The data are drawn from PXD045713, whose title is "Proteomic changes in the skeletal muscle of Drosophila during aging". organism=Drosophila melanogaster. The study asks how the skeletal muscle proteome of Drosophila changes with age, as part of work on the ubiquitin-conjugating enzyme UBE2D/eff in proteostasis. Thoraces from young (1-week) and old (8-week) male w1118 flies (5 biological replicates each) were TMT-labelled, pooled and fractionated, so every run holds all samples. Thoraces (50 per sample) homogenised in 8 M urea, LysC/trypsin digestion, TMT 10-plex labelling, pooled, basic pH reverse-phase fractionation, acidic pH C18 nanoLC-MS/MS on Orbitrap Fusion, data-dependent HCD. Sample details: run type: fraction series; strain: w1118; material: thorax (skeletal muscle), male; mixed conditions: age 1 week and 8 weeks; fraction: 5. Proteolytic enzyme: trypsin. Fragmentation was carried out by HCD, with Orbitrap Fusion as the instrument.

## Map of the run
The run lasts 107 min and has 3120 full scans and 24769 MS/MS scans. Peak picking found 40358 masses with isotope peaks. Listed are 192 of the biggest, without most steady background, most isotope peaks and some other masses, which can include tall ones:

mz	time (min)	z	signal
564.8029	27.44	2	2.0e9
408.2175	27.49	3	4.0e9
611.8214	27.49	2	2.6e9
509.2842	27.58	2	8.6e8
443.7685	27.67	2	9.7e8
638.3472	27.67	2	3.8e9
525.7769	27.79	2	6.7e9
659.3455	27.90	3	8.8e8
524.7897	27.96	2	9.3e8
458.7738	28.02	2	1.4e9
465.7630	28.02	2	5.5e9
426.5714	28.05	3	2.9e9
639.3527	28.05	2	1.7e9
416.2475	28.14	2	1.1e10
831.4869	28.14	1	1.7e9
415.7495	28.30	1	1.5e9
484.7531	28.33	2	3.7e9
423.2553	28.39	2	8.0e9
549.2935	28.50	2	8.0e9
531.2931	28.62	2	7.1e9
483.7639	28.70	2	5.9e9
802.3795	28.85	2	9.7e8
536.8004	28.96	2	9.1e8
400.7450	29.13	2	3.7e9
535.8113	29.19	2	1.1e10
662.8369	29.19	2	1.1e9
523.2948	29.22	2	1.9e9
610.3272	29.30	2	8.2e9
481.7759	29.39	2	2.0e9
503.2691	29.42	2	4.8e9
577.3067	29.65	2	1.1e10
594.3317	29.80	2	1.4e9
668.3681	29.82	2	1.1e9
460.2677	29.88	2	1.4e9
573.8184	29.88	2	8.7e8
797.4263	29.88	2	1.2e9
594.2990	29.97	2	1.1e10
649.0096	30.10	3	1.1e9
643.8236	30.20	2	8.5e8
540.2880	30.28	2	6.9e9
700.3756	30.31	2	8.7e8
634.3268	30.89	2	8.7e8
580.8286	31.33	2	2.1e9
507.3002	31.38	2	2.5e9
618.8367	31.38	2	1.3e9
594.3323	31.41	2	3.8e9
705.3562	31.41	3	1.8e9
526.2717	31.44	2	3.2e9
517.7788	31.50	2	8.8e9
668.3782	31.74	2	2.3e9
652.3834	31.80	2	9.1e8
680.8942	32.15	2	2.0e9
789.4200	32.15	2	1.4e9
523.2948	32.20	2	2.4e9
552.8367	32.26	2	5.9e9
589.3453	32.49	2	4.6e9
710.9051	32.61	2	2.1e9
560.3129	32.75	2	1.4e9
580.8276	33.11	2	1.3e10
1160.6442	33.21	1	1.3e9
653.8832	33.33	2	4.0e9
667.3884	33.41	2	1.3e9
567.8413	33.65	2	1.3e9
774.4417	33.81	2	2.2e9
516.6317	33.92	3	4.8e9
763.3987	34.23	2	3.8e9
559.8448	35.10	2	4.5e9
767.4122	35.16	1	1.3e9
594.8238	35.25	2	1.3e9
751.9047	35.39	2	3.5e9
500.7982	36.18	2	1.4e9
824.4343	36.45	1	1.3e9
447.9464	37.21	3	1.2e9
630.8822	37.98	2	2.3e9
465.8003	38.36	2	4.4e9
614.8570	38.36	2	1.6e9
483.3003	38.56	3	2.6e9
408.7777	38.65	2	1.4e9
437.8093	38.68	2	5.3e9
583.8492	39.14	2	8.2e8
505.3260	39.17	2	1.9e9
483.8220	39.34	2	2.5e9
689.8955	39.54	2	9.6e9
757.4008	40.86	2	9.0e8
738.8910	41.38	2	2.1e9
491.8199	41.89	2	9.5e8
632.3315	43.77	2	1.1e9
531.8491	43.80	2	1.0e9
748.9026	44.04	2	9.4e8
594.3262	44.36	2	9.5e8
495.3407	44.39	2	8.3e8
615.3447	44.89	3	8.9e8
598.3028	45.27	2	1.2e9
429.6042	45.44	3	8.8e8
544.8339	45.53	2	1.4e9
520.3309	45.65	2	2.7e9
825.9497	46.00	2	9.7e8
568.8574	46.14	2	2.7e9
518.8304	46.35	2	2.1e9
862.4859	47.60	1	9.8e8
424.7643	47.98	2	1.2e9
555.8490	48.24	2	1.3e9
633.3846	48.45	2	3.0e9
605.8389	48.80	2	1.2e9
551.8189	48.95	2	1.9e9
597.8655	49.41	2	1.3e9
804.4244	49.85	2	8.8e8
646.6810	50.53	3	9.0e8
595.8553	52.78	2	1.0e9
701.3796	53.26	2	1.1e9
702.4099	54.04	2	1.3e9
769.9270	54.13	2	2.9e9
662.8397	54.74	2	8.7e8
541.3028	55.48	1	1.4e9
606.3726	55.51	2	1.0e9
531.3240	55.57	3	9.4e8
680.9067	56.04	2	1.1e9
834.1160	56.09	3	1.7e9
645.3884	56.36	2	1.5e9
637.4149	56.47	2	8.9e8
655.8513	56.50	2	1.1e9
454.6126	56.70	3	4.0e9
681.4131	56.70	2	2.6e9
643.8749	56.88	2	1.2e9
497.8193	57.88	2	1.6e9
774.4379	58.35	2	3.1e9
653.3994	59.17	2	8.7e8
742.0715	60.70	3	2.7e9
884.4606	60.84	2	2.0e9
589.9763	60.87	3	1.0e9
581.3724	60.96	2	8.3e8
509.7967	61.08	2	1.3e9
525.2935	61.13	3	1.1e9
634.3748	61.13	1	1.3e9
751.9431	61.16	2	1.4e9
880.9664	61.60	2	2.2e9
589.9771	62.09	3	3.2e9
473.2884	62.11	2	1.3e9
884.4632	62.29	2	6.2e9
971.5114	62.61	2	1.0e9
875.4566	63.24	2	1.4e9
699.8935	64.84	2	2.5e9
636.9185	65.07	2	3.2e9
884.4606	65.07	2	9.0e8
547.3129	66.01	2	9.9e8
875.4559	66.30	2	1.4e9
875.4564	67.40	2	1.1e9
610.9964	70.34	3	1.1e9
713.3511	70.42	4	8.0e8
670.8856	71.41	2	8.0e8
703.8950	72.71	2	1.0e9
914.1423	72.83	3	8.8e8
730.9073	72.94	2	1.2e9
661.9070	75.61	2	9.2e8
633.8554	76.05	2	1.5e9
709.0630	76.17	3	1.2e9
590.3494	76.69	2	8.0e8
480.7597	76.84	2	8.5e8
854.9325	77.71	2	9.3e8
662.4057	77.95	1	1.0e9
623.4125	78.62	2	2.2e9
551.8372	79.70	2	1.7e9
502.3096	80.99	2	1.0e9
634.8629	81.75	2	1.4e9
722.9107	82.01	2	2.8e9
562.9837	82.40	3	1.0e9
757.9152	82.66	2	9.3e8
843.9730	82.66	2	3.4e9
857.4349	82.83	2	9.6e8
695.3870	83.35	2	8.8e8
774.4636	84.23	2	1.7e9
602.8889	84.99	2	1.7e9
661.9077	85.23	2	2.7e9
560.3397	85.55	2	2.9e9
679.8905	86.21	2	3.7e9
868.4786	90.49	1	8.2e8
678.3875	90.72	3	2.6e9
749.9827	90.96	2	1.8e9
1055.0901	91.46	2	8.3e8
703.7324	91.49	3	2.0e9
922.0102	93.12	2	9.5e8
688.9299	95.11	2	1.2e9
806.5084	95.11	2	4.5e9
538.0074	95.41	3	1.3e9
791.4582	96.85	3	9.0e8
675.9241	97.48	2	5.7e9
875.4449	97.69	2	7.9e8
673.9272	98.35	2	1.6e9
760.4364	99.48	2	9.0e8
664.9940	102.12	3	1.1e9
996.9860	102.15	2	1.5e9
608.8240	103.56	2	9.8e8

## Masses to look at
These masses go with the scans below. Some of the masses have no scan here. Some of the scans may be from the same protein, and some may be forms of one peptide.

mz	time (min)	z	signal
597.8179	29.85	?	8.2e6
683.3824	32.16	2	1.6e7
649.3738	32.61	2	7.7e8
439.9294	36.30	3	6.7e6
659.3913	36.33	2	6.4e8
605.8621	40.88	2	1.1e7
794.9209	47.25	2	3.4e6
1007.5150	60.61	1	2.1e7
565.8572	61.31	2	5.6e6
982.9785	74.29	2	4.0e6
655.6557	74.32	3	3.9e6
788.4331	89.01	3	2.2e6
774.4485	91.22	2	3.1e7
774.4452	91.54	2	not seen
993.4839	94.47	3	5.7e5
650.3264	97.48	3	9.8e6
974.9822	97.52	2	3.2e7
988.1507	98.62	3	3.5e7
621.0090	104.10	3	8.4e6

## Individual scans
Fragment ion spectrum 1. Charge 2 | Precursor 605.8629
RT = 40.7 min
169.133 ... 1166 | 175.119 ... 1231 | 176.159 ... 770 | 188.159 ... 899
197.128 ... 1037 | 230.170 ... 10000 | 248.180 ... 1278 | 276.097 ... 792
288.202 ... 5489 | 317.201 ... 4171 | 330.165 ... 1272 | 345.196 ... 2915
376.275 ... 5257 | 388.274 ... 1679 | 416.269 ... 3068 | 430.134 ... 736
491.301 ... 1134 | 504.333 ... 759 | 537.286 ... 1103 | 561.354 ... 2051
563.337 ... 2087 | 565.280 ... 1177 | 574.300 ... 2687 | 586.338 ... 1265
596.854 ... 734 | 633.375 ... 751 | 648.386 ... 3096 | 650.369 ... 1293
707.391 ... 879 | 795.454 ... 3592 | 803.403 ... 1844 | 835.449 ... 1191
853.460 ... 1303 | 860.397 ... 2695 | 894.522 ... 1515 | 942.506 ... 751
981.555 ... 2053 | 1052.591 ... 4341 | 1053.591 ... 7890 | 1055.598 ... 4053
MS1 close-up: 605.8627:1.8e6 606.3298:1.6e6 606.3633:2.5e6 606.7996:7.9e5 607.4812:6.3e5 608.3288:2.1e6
Interpreted peaks:
376.275,y1 +K(tmt)
504.333,y2 +Q
561.354,y3 +G
648.386,y4 +S
795.454,y5 +F
894.522,y6 +V
317.201,b1 +(tmt)-S
416.269,b2 +V
563.337,b3 +F
650.369,b4 +S
707.391,b5 +G
835.449,b6 +Q
388.274,a2
596.854,parent-H2O(2+)
230.170,intact tag
Top hit: (tmt)-SVFSGQK(tmt), probability 99%
Source protein: Zinc finger protein indra (indra, Q8IRH5)

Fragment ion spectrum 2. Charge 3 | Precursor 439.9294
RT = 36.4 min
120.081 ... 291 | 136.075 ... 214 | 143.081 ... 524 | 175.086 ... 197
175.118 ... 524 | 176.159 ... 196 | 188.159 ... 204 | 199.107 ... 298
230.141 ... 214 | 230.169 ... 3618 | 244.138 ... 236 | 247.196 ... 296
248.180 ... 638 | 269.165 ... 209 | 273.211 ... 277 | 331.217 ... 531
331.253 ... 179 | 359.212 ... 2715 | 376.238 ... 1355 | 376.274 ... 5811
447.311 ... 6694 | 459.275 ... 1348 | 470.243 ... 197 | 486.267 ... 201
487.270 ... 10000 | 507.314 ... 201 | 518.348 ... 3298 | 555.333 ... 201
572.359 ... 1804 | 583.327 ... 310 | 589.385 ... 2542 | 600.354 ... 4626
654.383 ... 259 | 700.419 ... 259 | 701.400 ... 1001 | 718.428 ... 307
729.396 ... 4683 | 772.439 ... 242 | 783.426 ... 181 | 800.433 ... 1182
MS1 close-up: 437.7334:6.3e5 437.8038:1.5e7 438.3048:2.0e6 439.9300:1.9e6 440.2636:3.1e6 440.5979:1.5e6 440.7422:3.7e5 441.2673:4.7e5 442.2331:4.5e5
Interpreted peaks:
376.274,y1 +K(tmt)
447.311,y2 +A
518.348,y3 +A
589.385,y4 +A
718.428,y5 +E
359.212,b1 +(tmt)-E
487.270,b2 +Q
600.354,b3 +L
729.396,b4 +E
800.433,b5 +A
700.419,y5-H2O
701.400,y5-NH3
470.243,b2-NH3
583.327,b3-NH3
331.217,a1
459.275,a2
572.359,a3
772.439,a5
143.081,internal-AA
230.169,intact tag
Top hit: (tmt)-EQLEAAAK(tmt), probability 99%
Source protein: Rhea, isoform B (rhea, Q9VSL8)

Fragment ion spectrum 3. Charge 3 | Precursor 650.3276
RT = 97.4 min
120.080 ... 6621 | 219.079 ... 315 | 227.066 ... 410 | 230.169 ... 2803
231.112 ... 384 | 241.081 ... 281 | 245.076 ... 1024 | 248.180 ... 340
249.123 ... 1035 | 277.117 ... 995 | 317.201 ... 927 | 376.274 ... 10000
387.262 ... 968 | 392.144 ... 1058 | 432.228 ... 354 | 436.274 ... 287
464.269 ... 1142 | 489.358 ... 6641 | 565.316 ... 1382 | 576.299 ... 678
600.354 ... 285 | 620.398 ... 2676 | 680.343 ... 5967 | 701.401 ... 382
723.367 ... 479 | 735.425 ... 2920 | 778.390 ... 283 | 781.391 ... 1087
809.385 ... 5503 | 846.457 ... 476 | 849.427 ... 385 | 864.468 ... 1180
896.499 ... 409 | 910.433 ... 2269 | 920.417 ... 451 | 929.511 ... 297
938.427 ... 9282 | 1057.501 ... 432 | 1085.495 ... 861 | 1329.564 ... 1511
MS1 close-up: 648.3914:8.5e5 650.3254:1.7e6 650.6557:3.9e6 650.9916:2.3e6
Interpreted peaks:
376.274,y1 +K(tmt)
489.358,y2 +I
620.398,y3 +M
735.425,y4 +D
864.468,y5 +E
317.201,b1 +(tmt)-S
464.269,b2 +F
565.316,b3 +T
680.343,b4 +D
809.385,b5 +E
938.427,b6 +E
1085.495,b7 +F
1329.564,b9 +ED
846.457,y5-H2O
920.417,b6-H2O
436.274,a2
781.391,a5
910.433,a6
1057.501,a7
227.066,internal-DE-H2O
231.112,internal-FT-H2O
245.076,internal-DE
249.123,internal-FT
277.117,internal-EF
392.144,internal-FED
120.080,F immonium
230.169,intact tag
Top hit: (tmt)-SFTDEEFEDMIK(tmt), probability 90%
Source protein: Menage a trois, isoform A (metro, A1Z8G0)

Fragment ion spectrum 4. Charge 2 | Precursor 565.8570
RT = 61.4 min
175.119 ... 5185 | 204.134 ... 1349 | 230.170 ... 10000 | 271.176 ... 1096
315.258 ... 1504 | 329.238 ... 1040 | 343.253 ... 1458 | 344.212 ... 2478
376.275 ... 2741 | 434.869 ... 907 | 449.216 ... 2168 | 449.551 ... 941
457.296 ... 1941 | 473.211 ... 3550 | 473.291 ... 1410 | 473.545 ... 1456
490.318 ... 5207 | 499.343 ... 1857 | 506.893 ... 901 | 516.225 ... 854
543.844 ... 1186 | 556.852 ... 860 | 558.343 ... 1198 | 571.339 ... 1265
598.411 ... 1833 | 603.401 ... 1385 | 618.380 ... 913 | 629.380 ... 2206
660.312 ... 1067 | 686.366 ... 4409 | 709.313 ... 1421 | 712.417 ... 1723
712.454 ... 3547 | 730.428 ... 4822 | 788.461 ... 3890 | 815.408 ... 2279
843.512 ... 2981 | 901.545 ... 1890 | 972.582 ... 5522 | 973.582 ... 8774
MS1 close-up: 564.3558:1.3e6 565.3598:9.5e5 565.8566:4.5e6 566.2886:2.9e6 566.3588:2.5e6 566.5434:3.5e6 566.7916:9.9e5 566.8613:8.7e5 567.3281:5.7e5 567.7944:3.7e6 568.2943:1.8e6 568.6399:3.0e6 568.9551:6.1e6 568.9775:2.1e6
Interpreted peaks:
175.119,y1 +R
788.461,y8
343.253,b1 +(tmt)-L
457.296,b3 +GG
558.343,b4 +T
629.380,b5 +A
730.428,b6 +T
843.512,b7 +L
271.176,y2-NH3
712.417,b6-H2O
315.258,a1
556.852,parent-H2O(2+)
230.170,intact tag
Top hit: (tmt)-LGGTATLLR, probability 99%
Source protein: LD28549p (Dmel\CG10973, Q95RI2)

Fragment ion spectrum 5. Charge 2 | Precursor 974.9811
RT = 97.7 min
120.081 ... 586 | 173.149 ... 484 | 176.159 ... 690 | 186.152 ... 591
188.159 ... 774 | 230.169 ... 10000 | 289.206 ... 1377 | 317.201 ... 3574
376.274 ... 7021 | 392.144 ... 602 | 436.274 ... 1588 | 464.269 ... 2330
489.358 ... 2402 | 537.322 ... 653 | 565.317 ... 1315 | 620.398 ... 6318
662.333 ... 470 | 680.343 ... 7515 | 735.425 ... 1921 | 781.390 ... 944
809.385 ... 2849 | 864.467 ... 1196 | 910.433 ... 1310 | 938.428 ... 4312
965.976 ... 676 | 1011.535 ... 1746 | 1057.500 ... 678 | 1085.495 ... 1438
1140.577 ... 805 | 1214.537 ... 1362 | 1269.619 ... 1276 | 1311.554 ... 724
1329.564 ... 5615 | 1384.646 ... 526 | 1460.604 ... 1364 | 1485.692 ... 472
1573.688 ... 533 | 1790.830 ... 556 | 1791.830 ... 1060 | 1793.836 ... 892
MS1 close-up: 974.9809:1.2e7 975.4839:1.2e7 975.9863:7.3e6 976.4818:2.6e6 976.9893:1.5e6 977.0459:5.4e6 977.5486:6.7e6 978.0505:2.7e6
The same neutral mass as scan 3, in a different charge state and at about the same time. Recurring here: that scan's b6, b7, b9, y1, y2, y3, y4 and y5.
Interpreted peaks:
376.274,y1 +K(tmt)
489.358,y2 +I
620.398,y3 +M
735.425,y4 +D
864.467,y5 +E
1011.535,y6 +F
1140.577,y7 +E
1269.619,y8 +E
1384.646,y9 +D
1485.692,y10 +T
317.201,b1 +(tmt)-S
464.269,b2 +F
565.317,b3 +T
680.343,b4 +D
809.385,b5 +E
938.428,b6 +E
1085.495,b7 +F
1214.537,b8 +E
1329.564,b9 +D
1460.604,b10 +M
1573.688,b11 +I
662.333,b4-H2O
1311.554,b9-H2O
289.206,a1
436.274,a2
537.322,a3
781.390,a5
910.433,a6
1057.500,a7
965.976,parent-H2O(2+)
392.144,internal-FED
120.081,F immonium
230.169,intact tag
Top hit: (tmt)-SFTDEEFEDMIK(tmt), probability 99%
Source protein: Menage a trois, isoform A (metro, A1Z8G0)

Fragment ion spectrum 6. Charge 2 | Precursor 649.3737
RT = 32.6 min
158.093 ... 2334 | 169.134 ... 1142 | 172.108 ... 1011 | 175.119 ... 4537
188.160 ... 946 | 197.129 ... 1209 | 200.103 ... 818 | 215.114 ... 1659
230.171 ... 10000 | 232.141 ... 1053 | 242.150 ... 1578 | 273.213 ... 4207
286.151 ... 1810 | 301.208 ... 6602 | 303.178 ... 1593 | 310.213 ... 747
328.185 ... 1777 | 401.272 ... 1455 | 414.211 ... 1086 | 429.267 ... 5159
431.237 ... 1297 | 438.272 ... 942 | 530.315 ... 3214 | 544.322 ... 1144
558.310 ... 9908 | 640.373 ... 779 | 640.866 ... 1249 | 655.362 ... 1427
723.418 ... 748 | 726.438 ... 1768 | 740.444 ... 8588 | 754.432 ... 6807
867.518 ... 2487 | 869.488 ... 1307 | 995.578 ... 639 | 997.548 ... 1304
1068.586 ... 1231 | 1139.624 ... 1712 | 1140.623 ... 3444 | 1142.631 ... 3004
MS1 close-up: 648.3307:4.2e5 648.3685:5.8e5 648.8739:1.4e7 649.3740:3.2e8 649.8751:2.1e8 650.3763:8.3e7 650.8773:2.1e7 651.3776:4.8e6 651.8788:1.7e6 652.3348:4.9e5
Interpreted peaks:
175.119,y1 +R
232.141,y2 +G
303.178,y3 +A
431.237,y4 +Q
544.322,y5 +I
740.444,y7 +PV
869.488,y8 +E
997.548,y9 +Q
301.208,b1 +(tmt)-A
429.267,b2 +Q
558.310,b3 +E
655.362,b4 +P
754.432,b5 +V
867.518,b6 +I
995.578,b7 +Q
158.093,y1-NH3
215.114,y2-NH3
286.151,y3-NH3
414.211,y4-NH3
723.418,y7-NH3
273.213,a1
401.272,a2
530.315,a3
726.438,a5
640.373,parent-H2O(2+)
640.866,parent-NH3(2+)
169.134,internal-PV-CO
172.108,internal-QA-CO
197.129,internal-PV
200.103,internal-QA
242.150,internal-IQ
310.213,internal-PVI
438.272,internal-PVIQ
230.171,intact tag
Top hit: (tmt)-AQEPVIQAGR, probability 99%
Source protein: Rhea, isoform B (rhea, Q9VSL8)

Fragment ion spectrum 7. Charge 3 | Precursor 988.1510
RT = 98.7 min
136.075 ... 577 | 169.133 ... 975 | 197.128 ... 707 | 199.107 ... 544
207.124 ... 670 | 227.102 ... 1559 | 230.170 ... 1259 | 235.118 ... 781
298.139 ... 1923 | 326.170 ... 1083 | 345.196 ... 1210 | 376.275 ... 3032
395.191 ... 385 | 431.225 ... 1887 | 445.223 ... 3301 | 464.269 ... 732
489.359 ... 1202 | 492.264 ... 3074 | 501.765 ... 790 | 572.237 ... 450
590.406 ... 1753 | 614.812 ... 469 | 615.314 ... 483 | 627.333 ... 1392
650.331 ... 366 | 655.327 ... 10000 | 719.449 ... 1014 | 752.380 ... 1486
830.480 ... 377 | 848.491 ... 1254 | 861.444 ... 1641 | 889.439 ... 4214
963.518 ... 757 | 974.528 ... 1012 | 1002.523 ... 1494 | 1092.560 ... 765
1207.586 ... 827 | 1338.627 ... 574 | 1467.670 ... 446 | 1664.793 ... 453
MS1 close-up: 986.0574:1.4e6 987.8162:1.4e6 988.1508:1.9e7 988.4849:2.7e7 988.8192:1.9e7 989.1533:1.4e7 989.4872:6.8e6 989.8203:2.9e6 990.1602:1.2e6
Interpreted peaks:
376.275,y1 +K(tmt)
489.359,y2 +I
590.406,y3 +T
719.449,y4 +E
848.491,y5 +E
963.518,y6 +D
1092.560,y7 +E
1207.586,y8 +D
1338.627,y9 +M
1467.670,y10 +E
345.196,b1 +(tmt)-D
492.264,b2 +F
655.327,b3 +Y
752.380,b4 +P
889.439,b5 +H
445.223,b5(2+)
1002.523,b6 +L
501.765,b6(2+)
614.812,b8(2+) +PE
650.331,b9(2+) +A
830.480,y5-H2O
464.269,a2
627.333,a3
861.444,a5
974.528,a6
169.133,internal-PV-CO
197.128,internal-PV
199.107,internal-PE-CO
207.124,internal-PH-CO
227.102,internal-PE
235.118,internal-PH
298.139,internal-PEA
326.170,internal-PVE
395.191,internal-PEAP
572.237,internal-PVEMD
136.075,Y immonium
230.170,intact tag
615.314,b8(2+) iso1
Top hit: (tmt)-DFYPHLPEAPVEMDEDEETIK(tmt), probability 99%
Source protein: Menage a trois, isoform A (metro, A1Z8G0)

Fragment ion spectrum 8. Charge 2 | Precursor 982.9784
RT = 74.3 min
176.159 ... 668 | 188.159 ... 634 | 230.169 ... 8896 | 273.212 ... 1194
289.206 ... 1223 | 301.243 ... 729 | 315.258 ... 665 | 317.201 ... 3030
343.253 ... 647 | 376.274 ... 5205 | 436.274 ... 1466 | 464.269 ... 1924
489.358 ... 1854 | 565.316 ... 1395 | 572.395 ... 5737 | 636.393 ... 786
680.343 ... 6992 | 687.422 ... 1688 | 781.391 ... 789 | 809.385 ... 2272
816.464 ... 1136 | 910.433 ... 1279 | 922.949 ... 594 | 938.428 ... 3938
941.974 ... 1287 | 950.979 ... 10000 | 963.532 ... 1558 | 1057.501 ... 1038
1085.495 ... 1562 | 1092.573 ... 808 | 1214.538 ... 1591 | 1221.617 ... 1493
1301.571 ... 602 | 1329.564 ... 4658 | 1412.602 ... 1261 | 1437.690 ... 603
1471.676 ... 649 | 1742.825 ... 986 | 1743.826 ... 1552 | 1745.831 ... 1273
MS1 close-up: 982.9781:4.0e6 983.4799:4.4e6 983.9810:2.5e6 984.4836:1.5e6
Relative to scan 3, the neutral mass is about 15.98 Da heavier. The peaks in common include that scan's b3, b4, b5, b6, b7, b9, y1 and y2. Shifted by that mass: that scan's y3 to 636.393.
Interpreted peaks:
376.274,y1 +K(tmt)
489.358,y2 +I
636.393,y3 +M(ox)
317.201,b1 +(tmt)-S
464.269,b2 +F
565.316,b3 +T
680.343,b4 +D
809.385,b5 +E
938.428,b6 +E
1085.495,b7 +F
1214.538,b8 +E
1329.564,b9 +D
572.395,y3-CH4SO
687.422,y4-CH4SO
816.464,y5-CH4SO
963.532,y6-CH4SO
1092.573,y7-CH4SO
1221.617,y8-CH4SO
1437.690,y10-CH4SO
1412.602,b10-CH4SO
289.206,a1
436.274,a2
781.391,a5
910.433,a6
1057.501,a7
1301.571,a9
950.979,parent-CH4SO(2+)
230.169,intact tag
Top hit: (tmt)-SFTDEEFEDM(ox)IK(tmt), probability 99%
Source protein: Menage a trois, isoform A (metro, A1Z8G0)

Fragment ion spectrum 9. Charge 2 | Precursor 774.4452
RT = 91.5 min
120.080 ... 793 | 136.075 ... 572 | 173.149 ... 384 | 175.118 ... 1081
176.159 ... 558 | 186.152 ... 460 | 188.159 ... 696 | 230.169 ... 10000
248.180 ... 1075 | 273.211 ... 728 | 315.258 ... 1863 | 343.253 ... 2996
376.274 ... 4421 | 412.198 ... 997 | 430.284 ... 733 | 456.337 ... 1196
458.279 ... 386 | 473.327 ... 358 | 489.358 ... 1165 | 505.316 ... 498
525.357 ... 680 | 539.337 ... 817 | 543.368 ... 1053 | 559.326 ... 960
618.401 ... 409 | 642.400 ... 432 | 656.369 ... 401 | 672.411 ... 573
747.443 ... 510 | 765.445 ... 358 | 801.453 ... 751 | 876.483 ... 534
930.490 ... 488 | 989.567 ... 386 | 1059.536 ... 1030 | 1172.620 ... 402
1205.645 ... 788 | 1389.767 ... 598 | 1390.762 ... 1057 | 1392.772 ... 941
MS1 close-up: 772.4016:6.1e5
Interpreted peaks:
376.274,y1 +K(tmt)
489.358,y2 +L
618.401,y3 +E
747.443,y4 +E
876.483,y5 +E
989.567,y6 +L
1205.645,y8 +SE
343.253,b1 +(tmt)-L
430.284,b2 +S
559.326,b3 +E
672.411,b4 +L
801.453,b5 +E
930.490,b6 +E
1059.536,b7 +E
1172.620,b8 +L
315.258,a1
765.445,parent-H2O(2+)
230.169,intact tag
Top hit: (tmt)-LSELEEELK(tmt), probability 99%
Source protein: Protein phosphatase 1 regulatory subunit 12B (Mbs, M9NEB2)

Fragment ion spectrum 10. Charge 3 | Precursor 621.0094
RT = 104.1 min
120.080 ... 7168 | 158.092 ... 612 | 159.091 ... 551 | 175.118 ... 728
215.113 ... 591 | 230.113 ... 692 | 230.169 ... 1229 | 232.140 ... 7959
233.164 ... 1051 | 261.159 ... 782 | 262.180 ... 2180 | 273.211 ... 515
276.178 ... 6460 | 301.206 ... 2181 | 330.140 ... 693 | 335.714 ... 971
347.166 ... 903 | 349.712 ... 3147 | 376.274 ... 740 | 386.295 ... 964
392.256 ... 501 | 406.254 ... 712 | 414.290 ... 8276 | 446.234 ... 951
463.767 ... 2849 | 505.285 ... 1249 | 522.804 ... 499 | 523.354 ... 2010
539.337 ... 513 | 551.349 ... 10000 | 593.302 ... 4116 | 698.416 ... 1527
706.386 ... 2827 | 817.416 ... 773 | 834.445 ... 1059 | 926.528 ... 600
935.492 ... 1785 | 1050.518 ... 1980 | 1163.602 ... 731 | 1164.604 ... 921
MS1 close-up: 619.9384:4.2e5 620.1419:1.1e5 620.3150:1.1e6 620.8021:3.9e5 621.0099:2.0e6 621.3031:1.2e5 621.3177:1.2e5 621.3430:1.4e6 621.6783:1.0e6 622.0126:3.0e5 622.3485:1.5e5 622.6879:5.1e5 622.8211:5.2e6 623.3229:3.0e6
Interpreted peaks:
175.118,y1 +R
232.140,y2 +G
347.166,y3 +D
446.234,y4 +V
593.302,y5 +F
706.386,y6 +I
834.445,y7 +Q
935.492,y8 +T
1050.518,y9 +D
1163.602,y10 +L
301.206,b1 +(tmt)-A
414.290,b2 +L
551.349,b3 +H
276.178,b3(2+)
698.416,b4 +F
349.712,b4(2+)
406.254,b5(2+) +L
926.528,b6 +D
463.767,b6(2+)
158.092,y1-NH3
215.113,y2-NH3
330.140,y3-NH3
817.416,y7-NH3
505.285,b7-H2O(2+)
273.211,a1
386.295,a2
523.354,a3
230.113,internal-TQ
233.164,internal-FL-CO
261.159,internal-FL
120.080,F immonium
230.169,intact tag
1164.604,y10 iso1
Top hit: (tmt)-ALHFLDTQIFVDGR, probability 99%
Source protein: Putative OPA3-like protein CG13603 (CG13601, Q9VCG3)

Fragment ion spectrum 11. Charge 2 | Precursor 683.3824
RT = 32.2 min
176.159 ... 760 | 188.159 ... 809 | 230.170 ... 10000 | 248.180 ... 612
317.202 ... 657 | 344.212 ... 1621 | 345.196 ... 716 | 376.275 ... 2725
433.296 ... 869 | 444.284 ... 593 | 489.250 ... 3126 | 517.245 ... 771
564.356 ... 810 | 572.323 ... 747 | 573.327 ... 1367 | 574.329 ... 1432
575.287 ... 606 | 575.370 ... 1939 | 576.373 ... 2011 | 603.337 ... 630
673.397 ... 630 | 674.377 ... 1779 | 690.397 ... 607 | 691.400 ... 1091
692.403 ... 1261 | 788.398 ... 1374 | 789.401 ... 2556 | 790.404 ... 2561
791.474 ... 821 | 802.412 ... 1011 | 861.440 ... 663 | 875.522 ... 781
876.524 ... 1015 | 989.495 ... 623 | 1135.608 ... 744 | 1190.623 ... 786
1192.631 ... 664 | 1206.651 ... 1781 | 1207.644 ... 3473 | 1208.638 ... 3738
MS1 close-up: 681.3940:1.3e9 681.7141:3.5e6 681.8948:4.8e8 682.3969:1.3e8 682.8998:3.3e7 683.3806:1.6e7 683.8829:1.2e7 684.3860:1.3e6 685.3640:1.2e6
Interpreted peaks:
376.275,y1 +K(tmt)
564.356,y3 +TS
802.412,b5
674.377,parent-H2O(2+)
230.170,intact tag
Top hit: (tmt)-ENTLDTSK(tmt), probability 60%; alternatively (tmt)-DGDGTITTK(tmt), probability 5%; alternatively anything else, probability 35%
Another sequence also explains some of the peaks.
Source protein: Rhea, isoform B (rhea, Q9VSL8), if the peptide is right
Likely also present: (tmt)-SGDLADAQK(tmt)/2 at m/z 681.88, with b3 489.250, y3 575.370, y4 690.397, b6 788.398

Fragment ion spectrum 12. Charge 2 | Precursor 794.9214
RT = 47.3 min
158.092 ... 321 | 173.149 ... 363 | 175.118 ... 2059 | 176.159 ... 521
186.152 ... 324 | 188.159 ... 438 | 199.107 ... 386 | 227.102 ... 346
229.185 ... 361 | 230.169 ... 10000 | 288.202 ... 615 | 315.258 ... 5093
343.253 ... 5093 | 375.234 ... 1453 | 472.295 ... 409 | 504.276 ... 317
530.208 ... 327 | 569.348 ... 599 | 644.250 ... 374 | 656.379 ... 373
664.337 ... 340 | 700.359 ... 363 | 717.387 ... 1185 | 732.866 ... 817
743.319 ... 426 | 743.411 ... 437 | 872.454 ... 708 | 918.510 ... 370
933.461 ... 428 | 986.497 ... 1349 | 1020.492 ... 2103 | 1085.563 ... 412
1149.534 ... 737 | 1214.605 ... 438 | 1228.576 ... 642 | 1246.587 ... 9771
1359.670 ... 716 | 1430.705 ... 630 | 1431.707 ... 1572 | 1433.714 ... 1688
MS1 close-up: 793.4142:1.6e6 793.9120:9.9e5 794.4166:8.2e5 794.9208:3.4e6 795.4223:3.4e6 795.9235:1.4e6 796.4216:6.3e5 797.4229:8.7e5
Interpreted peaks:
175.118,y1 +R
288.202,y2 +I
375.234,y3 +S
504.276,y4 +E
717.387,y6 +NV
933.461,y8 +SE
1020.492,y9 +S
1149.534,y10 +E
1246.587,y11 +P
343.253,b1 +(tmt)-L
569.348,b3 +PE
656.379,b4 +S
743.411,b5 +S
872.454,b6 +E
986.497,b7 +N
1085.563,b8 +V
1214.605,b9 +E
158.092,y1-NH3
700.359,y6-NH3
1228.576,y11-H2O
315.258,a1
199.107,internal-PE-CO
227.102,internal-PE
530.208,internal-PESSE
644.250,internal-PESSEN
230.169,intact tag
Top hit: (tmt)-LPESSENVESIR, probability 99%
Source protein: Protein phosphatase 1 regulatory subunit 12B (Mbs, M9NEB2)

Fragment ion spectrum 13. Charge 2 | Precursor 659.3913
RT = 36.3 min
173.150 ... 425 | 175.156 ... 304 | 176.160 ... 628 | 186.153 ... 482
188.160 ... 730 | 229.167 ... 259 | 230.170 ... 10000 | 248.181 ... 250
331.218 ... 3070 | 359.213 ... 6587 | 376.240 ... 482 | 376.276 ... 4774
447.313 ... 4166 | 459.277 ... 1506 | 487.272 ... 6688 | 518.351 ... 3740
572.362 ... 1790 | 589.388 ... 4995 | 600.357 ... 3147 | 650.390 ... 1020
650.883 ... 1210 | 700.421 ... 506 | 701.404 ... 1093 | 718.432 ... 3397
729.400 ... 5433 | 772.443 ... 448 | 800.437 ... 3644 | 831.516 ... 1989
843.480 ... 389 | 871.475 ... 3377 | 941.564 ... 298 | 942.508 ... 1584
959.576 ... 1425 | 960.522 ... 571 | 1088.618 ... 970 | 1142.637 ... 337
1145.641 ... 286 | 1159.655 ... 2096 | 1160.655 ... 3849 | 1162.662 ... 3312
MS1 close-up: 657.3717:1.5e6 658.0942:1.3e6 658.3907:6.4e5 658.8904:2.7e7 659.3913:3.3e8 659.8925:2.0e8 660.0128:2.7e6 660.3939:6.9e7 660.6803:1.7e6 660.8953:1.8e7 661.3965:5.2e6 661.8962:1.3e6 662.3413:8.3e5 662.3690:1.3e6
Same neutral mass as scan 2, at another charge and at about the same time. The peaks in common include scan 2's b3, b4, b5, y1, y2, y3, y4 and y5.
Interpreted peaks:
376.276,y1 +K(tmt)
447.313,y2 +A
518.351,y3 +A
589.388,y4 +A
718.432,y5 +E
831.516,y6 +L
959.576,y7 +Q
359.213,b1 +(tmt)-E
487.272,b2 +Q
600.357,b3 +L
729.400,b4 +E
800.437,b5 +A
871.475,b6 +A
942.508,b7 +A
700.421,y5-H2O
701.404,y5-NH3
941.564,y7-H2O
331.218,a1
459.277,a2
572.362,a3
772.443,a5
843.480,a6
650.390,parent-H2O(2+)
650.883,parent-NH3(2+)
230.170,intact tag
Top hit: (tmt)-EQLEAAAK(tmt), probability 99%
Source protein: Rhea, isoform B (rhea, Q9VSL8)

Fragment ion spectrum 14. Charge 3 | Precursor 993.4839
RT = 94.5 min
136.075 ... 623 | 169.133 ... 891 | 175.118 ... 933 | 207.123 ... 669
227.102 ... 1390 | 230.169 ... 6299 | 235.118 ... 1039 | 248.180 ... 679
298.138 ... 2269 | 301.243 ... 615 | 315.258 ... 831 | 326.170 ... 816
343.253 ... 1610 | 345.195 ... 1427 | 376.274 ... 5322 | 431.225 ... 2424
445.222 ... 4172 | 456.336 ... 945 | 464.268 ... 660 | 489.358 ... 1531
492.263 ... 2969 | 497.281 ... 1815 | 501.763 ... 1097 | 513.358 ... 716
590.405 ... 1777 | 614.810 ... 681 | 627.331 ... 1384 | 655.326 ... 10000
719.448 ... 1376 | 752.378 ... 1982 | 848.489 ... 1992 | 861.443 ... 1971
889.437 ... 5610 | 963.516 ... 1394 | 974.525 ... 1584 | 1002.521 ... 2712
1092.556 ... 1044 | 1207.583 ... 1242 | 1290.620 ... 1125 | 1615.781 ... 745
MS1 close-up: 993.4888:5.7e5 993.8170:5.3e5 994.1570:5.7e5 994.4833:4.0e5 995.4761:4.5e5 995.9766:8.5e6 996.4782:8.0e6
Compared with scan 7, this peptide measures about 16.00 Da heavier. Shared peaks include scan 7's y1, y2, y3, y4, y5, y6, y7 and y8.
Interpreted peaks:
376.274,y1 +K(tmt)
489.358,y2 +I
590.405,y3 +T
719.448,y4 +E
848.489,y5 +E
963.516,y6 +D
1092.556,y7 +E
1207.583,y8 +D
345.195,b1 +(tmt)-D
492.263,b2 +F
655.326,b3 +Y
752.378,b4 +P
889.437,b5 +H
445.222,b5(2+)
1002.521,b6 +L
501.763,b6(2+)
614.810,b8(2+) +PE
1290.620,y9-CH4SO
1615.781,y12-CH4SO
464.268,a2
627.331,a3
861.443,a5
974.525,a6
207.123,internal-PH-CO
227.102,internal-PE
235.118,internal-PH
298.138,internal-PEA
326.170,internal-PVE
136.075,Y immonium
230.169,intact tag
Top hit: (tmt)-DFYPHLPEAPVEM(ox)DEDEETIK(tmt), probability 99%
Source protein: Menage a trois, isoform A (metro, A1Z8G0)

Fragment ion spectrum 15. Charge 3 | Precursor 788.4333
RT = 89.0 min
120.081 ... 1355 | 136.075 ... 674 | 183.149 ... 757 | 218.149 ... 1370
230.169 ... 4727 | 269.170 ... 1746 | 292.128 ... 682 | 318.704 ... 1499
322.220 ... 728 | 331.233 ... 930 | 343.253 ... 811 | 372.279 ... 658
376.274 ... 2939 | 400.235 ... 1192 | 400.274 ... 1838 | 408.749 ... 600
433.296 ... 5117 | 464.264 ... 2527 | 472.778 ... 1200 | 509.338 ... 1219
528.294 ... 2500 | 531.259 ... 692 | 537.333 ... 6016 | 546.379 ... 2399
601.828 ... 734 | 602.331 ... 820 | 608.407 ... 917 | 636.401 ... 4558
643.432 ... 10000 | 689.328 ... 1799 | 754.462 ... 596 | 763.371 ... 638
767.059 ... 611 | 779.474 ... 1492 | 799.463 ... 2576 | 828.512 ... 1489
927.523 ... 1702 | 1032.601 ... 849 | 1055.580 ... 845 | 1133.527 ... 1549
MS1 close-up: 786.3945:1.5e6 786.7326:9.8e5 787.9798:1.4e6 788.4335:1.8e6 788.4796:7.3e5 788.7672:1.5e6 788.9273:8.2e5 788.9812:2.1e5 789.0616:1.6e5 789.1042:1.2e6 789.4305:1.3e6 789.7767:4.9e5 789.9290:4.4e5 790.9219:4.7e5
Interpreted peaks:
376.274,y1 +K(tmt)
433.296,y2 +G
546.379,y3 +L
643.432,y4 +P
322.220,y4(2+)
828.512,y6 +GQ
1032.601,y8 +GF
400.274,b2 +(tmt)-GL
537.333,b3 +H
269.170,b3(2+)
636.401,b4 +V
318.704,b4(2+)
799.463,b5 +Y
400.235,b5(2+)
927.523,b6 +Q
464.264,b6(2+)
1055.580,b7 +Q
528.294,b7(2+)
601.828,b8(2+) +F
754.462,y5-NH3
372.279,a2
509.338,a3
608.407,a4
292.128,internal-YQ
120.081,F immonium
136.075,Y immonium
230.169,intact tag
602.331,b8(2+) iso1
Top hit: (tmt)-GLHVYQQFEGFGQPLGK(tmt), probability 99%
Source protein: allantoinase (CG6106, Q7JZT9)

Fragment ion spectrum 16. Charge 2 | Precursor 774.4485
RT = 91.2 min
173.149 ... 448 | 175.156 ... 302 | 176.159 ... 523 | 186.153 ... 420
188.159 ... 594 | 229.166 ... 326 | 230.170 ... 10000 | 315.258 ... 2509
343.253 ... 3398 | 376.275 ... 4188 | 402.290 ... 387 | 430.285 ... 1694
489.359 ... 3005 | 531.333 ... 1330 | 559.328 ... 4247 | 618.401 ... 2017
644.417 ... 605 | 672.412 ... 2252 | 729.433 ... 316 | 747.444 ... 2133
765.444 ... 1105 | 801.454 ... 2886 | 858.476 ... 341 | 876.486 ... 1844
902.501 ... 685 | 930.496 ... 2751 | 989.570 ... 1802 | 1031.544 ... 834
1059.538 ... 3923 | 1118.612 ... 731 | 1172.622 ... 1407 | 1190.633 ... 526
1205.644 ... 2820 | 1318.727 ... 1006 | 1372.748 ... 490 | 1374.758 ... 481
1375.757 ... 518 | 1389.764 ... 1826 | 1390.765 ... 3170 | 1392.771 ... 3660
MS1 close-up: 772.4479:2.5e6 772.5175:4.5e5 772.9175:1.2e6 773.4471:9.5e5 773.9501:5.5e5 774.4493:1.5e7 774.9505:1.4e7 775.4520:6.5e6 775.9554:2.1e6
Same precursor as scan 9 and at about the same time. Recurring here: scan 9's b8, y1, y2, y3, y4, y5, y6 and y8.
Interpreted peaks:
376.275,y1 +K(tmt)
489.359,y2 +L
618.401,y3 +E
747.444,y4 +E
876.486,y5 +E
989.570,y6 +L
1118.612,y7 +E
1205.644,y8 +S
343.253,b1 +(tmt)-L
430.285,b2 +S
559.328,b3 +E
672.412,b4 +L
801.454,b5 +E
930.496,b6 +E
1059.538,b7 +E
1172.622,b8 +L
729.433,y4-H2O
858.476,y5-H2O
315.258,a1
402.290,a2
531.333,a3
644.417,a4
902.501,a6
1031.544,a7
765.444,parent-H2O(2+)
230.170,intact tag
Top hit: (tmt)-LSELEEELK(tmt), probability 99%
Source protein: Protein phosphatase 1 regulatory subunit 12B (Mbs, M9NEB2)

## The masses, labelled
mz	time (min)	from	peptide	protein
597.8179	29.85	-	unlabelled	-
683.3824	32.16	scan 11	(tmt)-ENTLDTSK(tmt) (uncertain)	rhea, if the peptide is right
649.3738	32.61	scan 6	(tmt)-AQEPVIQAGR	rhea
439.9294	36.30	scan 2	(tmt)-EQLEAAAK(tmt)	rhea
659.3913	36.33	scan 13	(tmt)-EQLEAAAK(tmt)	rhea
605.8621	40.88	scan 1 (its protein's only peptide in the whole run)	(tmt)-SVFSGQK(tmt)	indra (rests on one peptide)
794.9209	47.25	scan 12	(tmt)-LPESSENVESIR	Mbs
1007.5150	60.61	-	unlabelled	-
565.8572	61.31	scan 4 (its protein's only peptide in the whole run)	(tmt)-LGGTATLLR	LD28549p (Q95RI2) (rests on one peptide)
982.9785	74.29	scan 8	(tmt)-SFTDEEFEDM(ox)IK(tmt)	metro
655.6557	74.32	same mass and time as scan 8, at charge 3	(tmt)-SFTDEEFEDM(ox)IK(tmt)	metro
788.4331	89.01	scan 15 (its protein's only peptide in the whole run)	(tmt)-GLHVYQQFEGFGQPLGK(tmt)	allantoinase (Q7JZT9) (rests on one peptide)
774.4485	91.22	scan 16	(tmt)-LSELEEELK(tmt)	Mbs
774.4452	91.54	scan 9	(tmt)-LSELEEELK(tmt)	Mbs
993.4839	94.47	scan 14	(tmt)-DFYPHLPEAPVEM(ox)DEDEETIK(tmt)	metro
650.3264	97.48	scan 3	(tmt)-SFTDEEFEDMIK(tmt)	metro
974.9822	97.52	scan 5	(tmt)-SFTDEEFEDMIK(tmt)	metro
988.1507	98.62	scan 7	(tmt)-DFYPHLPEAPVEMDEDEETIK(tmt)	metro
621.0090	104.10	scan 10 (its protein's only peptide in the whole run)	(tmt)-ALHFLDTQIFVDGR	CG13601 (rests on one peptide)

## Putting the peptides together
- Scans 2, 6 and 13: 2 peptides of Rhea, isoform B (rhea, Q9VSL8). These scans cover residues 752-759 and 1602-1611 of its 2836 residues. Scan 11 may belong here too.
- Scans 3, 5, 7, 8 and 14: 2 peptides of Menage a trois, isoform A (metro, A1Z8G0). These scans cover residues 120-140 and 535-546 of its 595 residues.
- Scans 9, 12 and 16: 2 peptides of Protein phosphatase 1 regulatory subunit 12B (Mbs, M9NEB2). These scans cover residues 794-805 and 1237-1245 of its 1273 residues.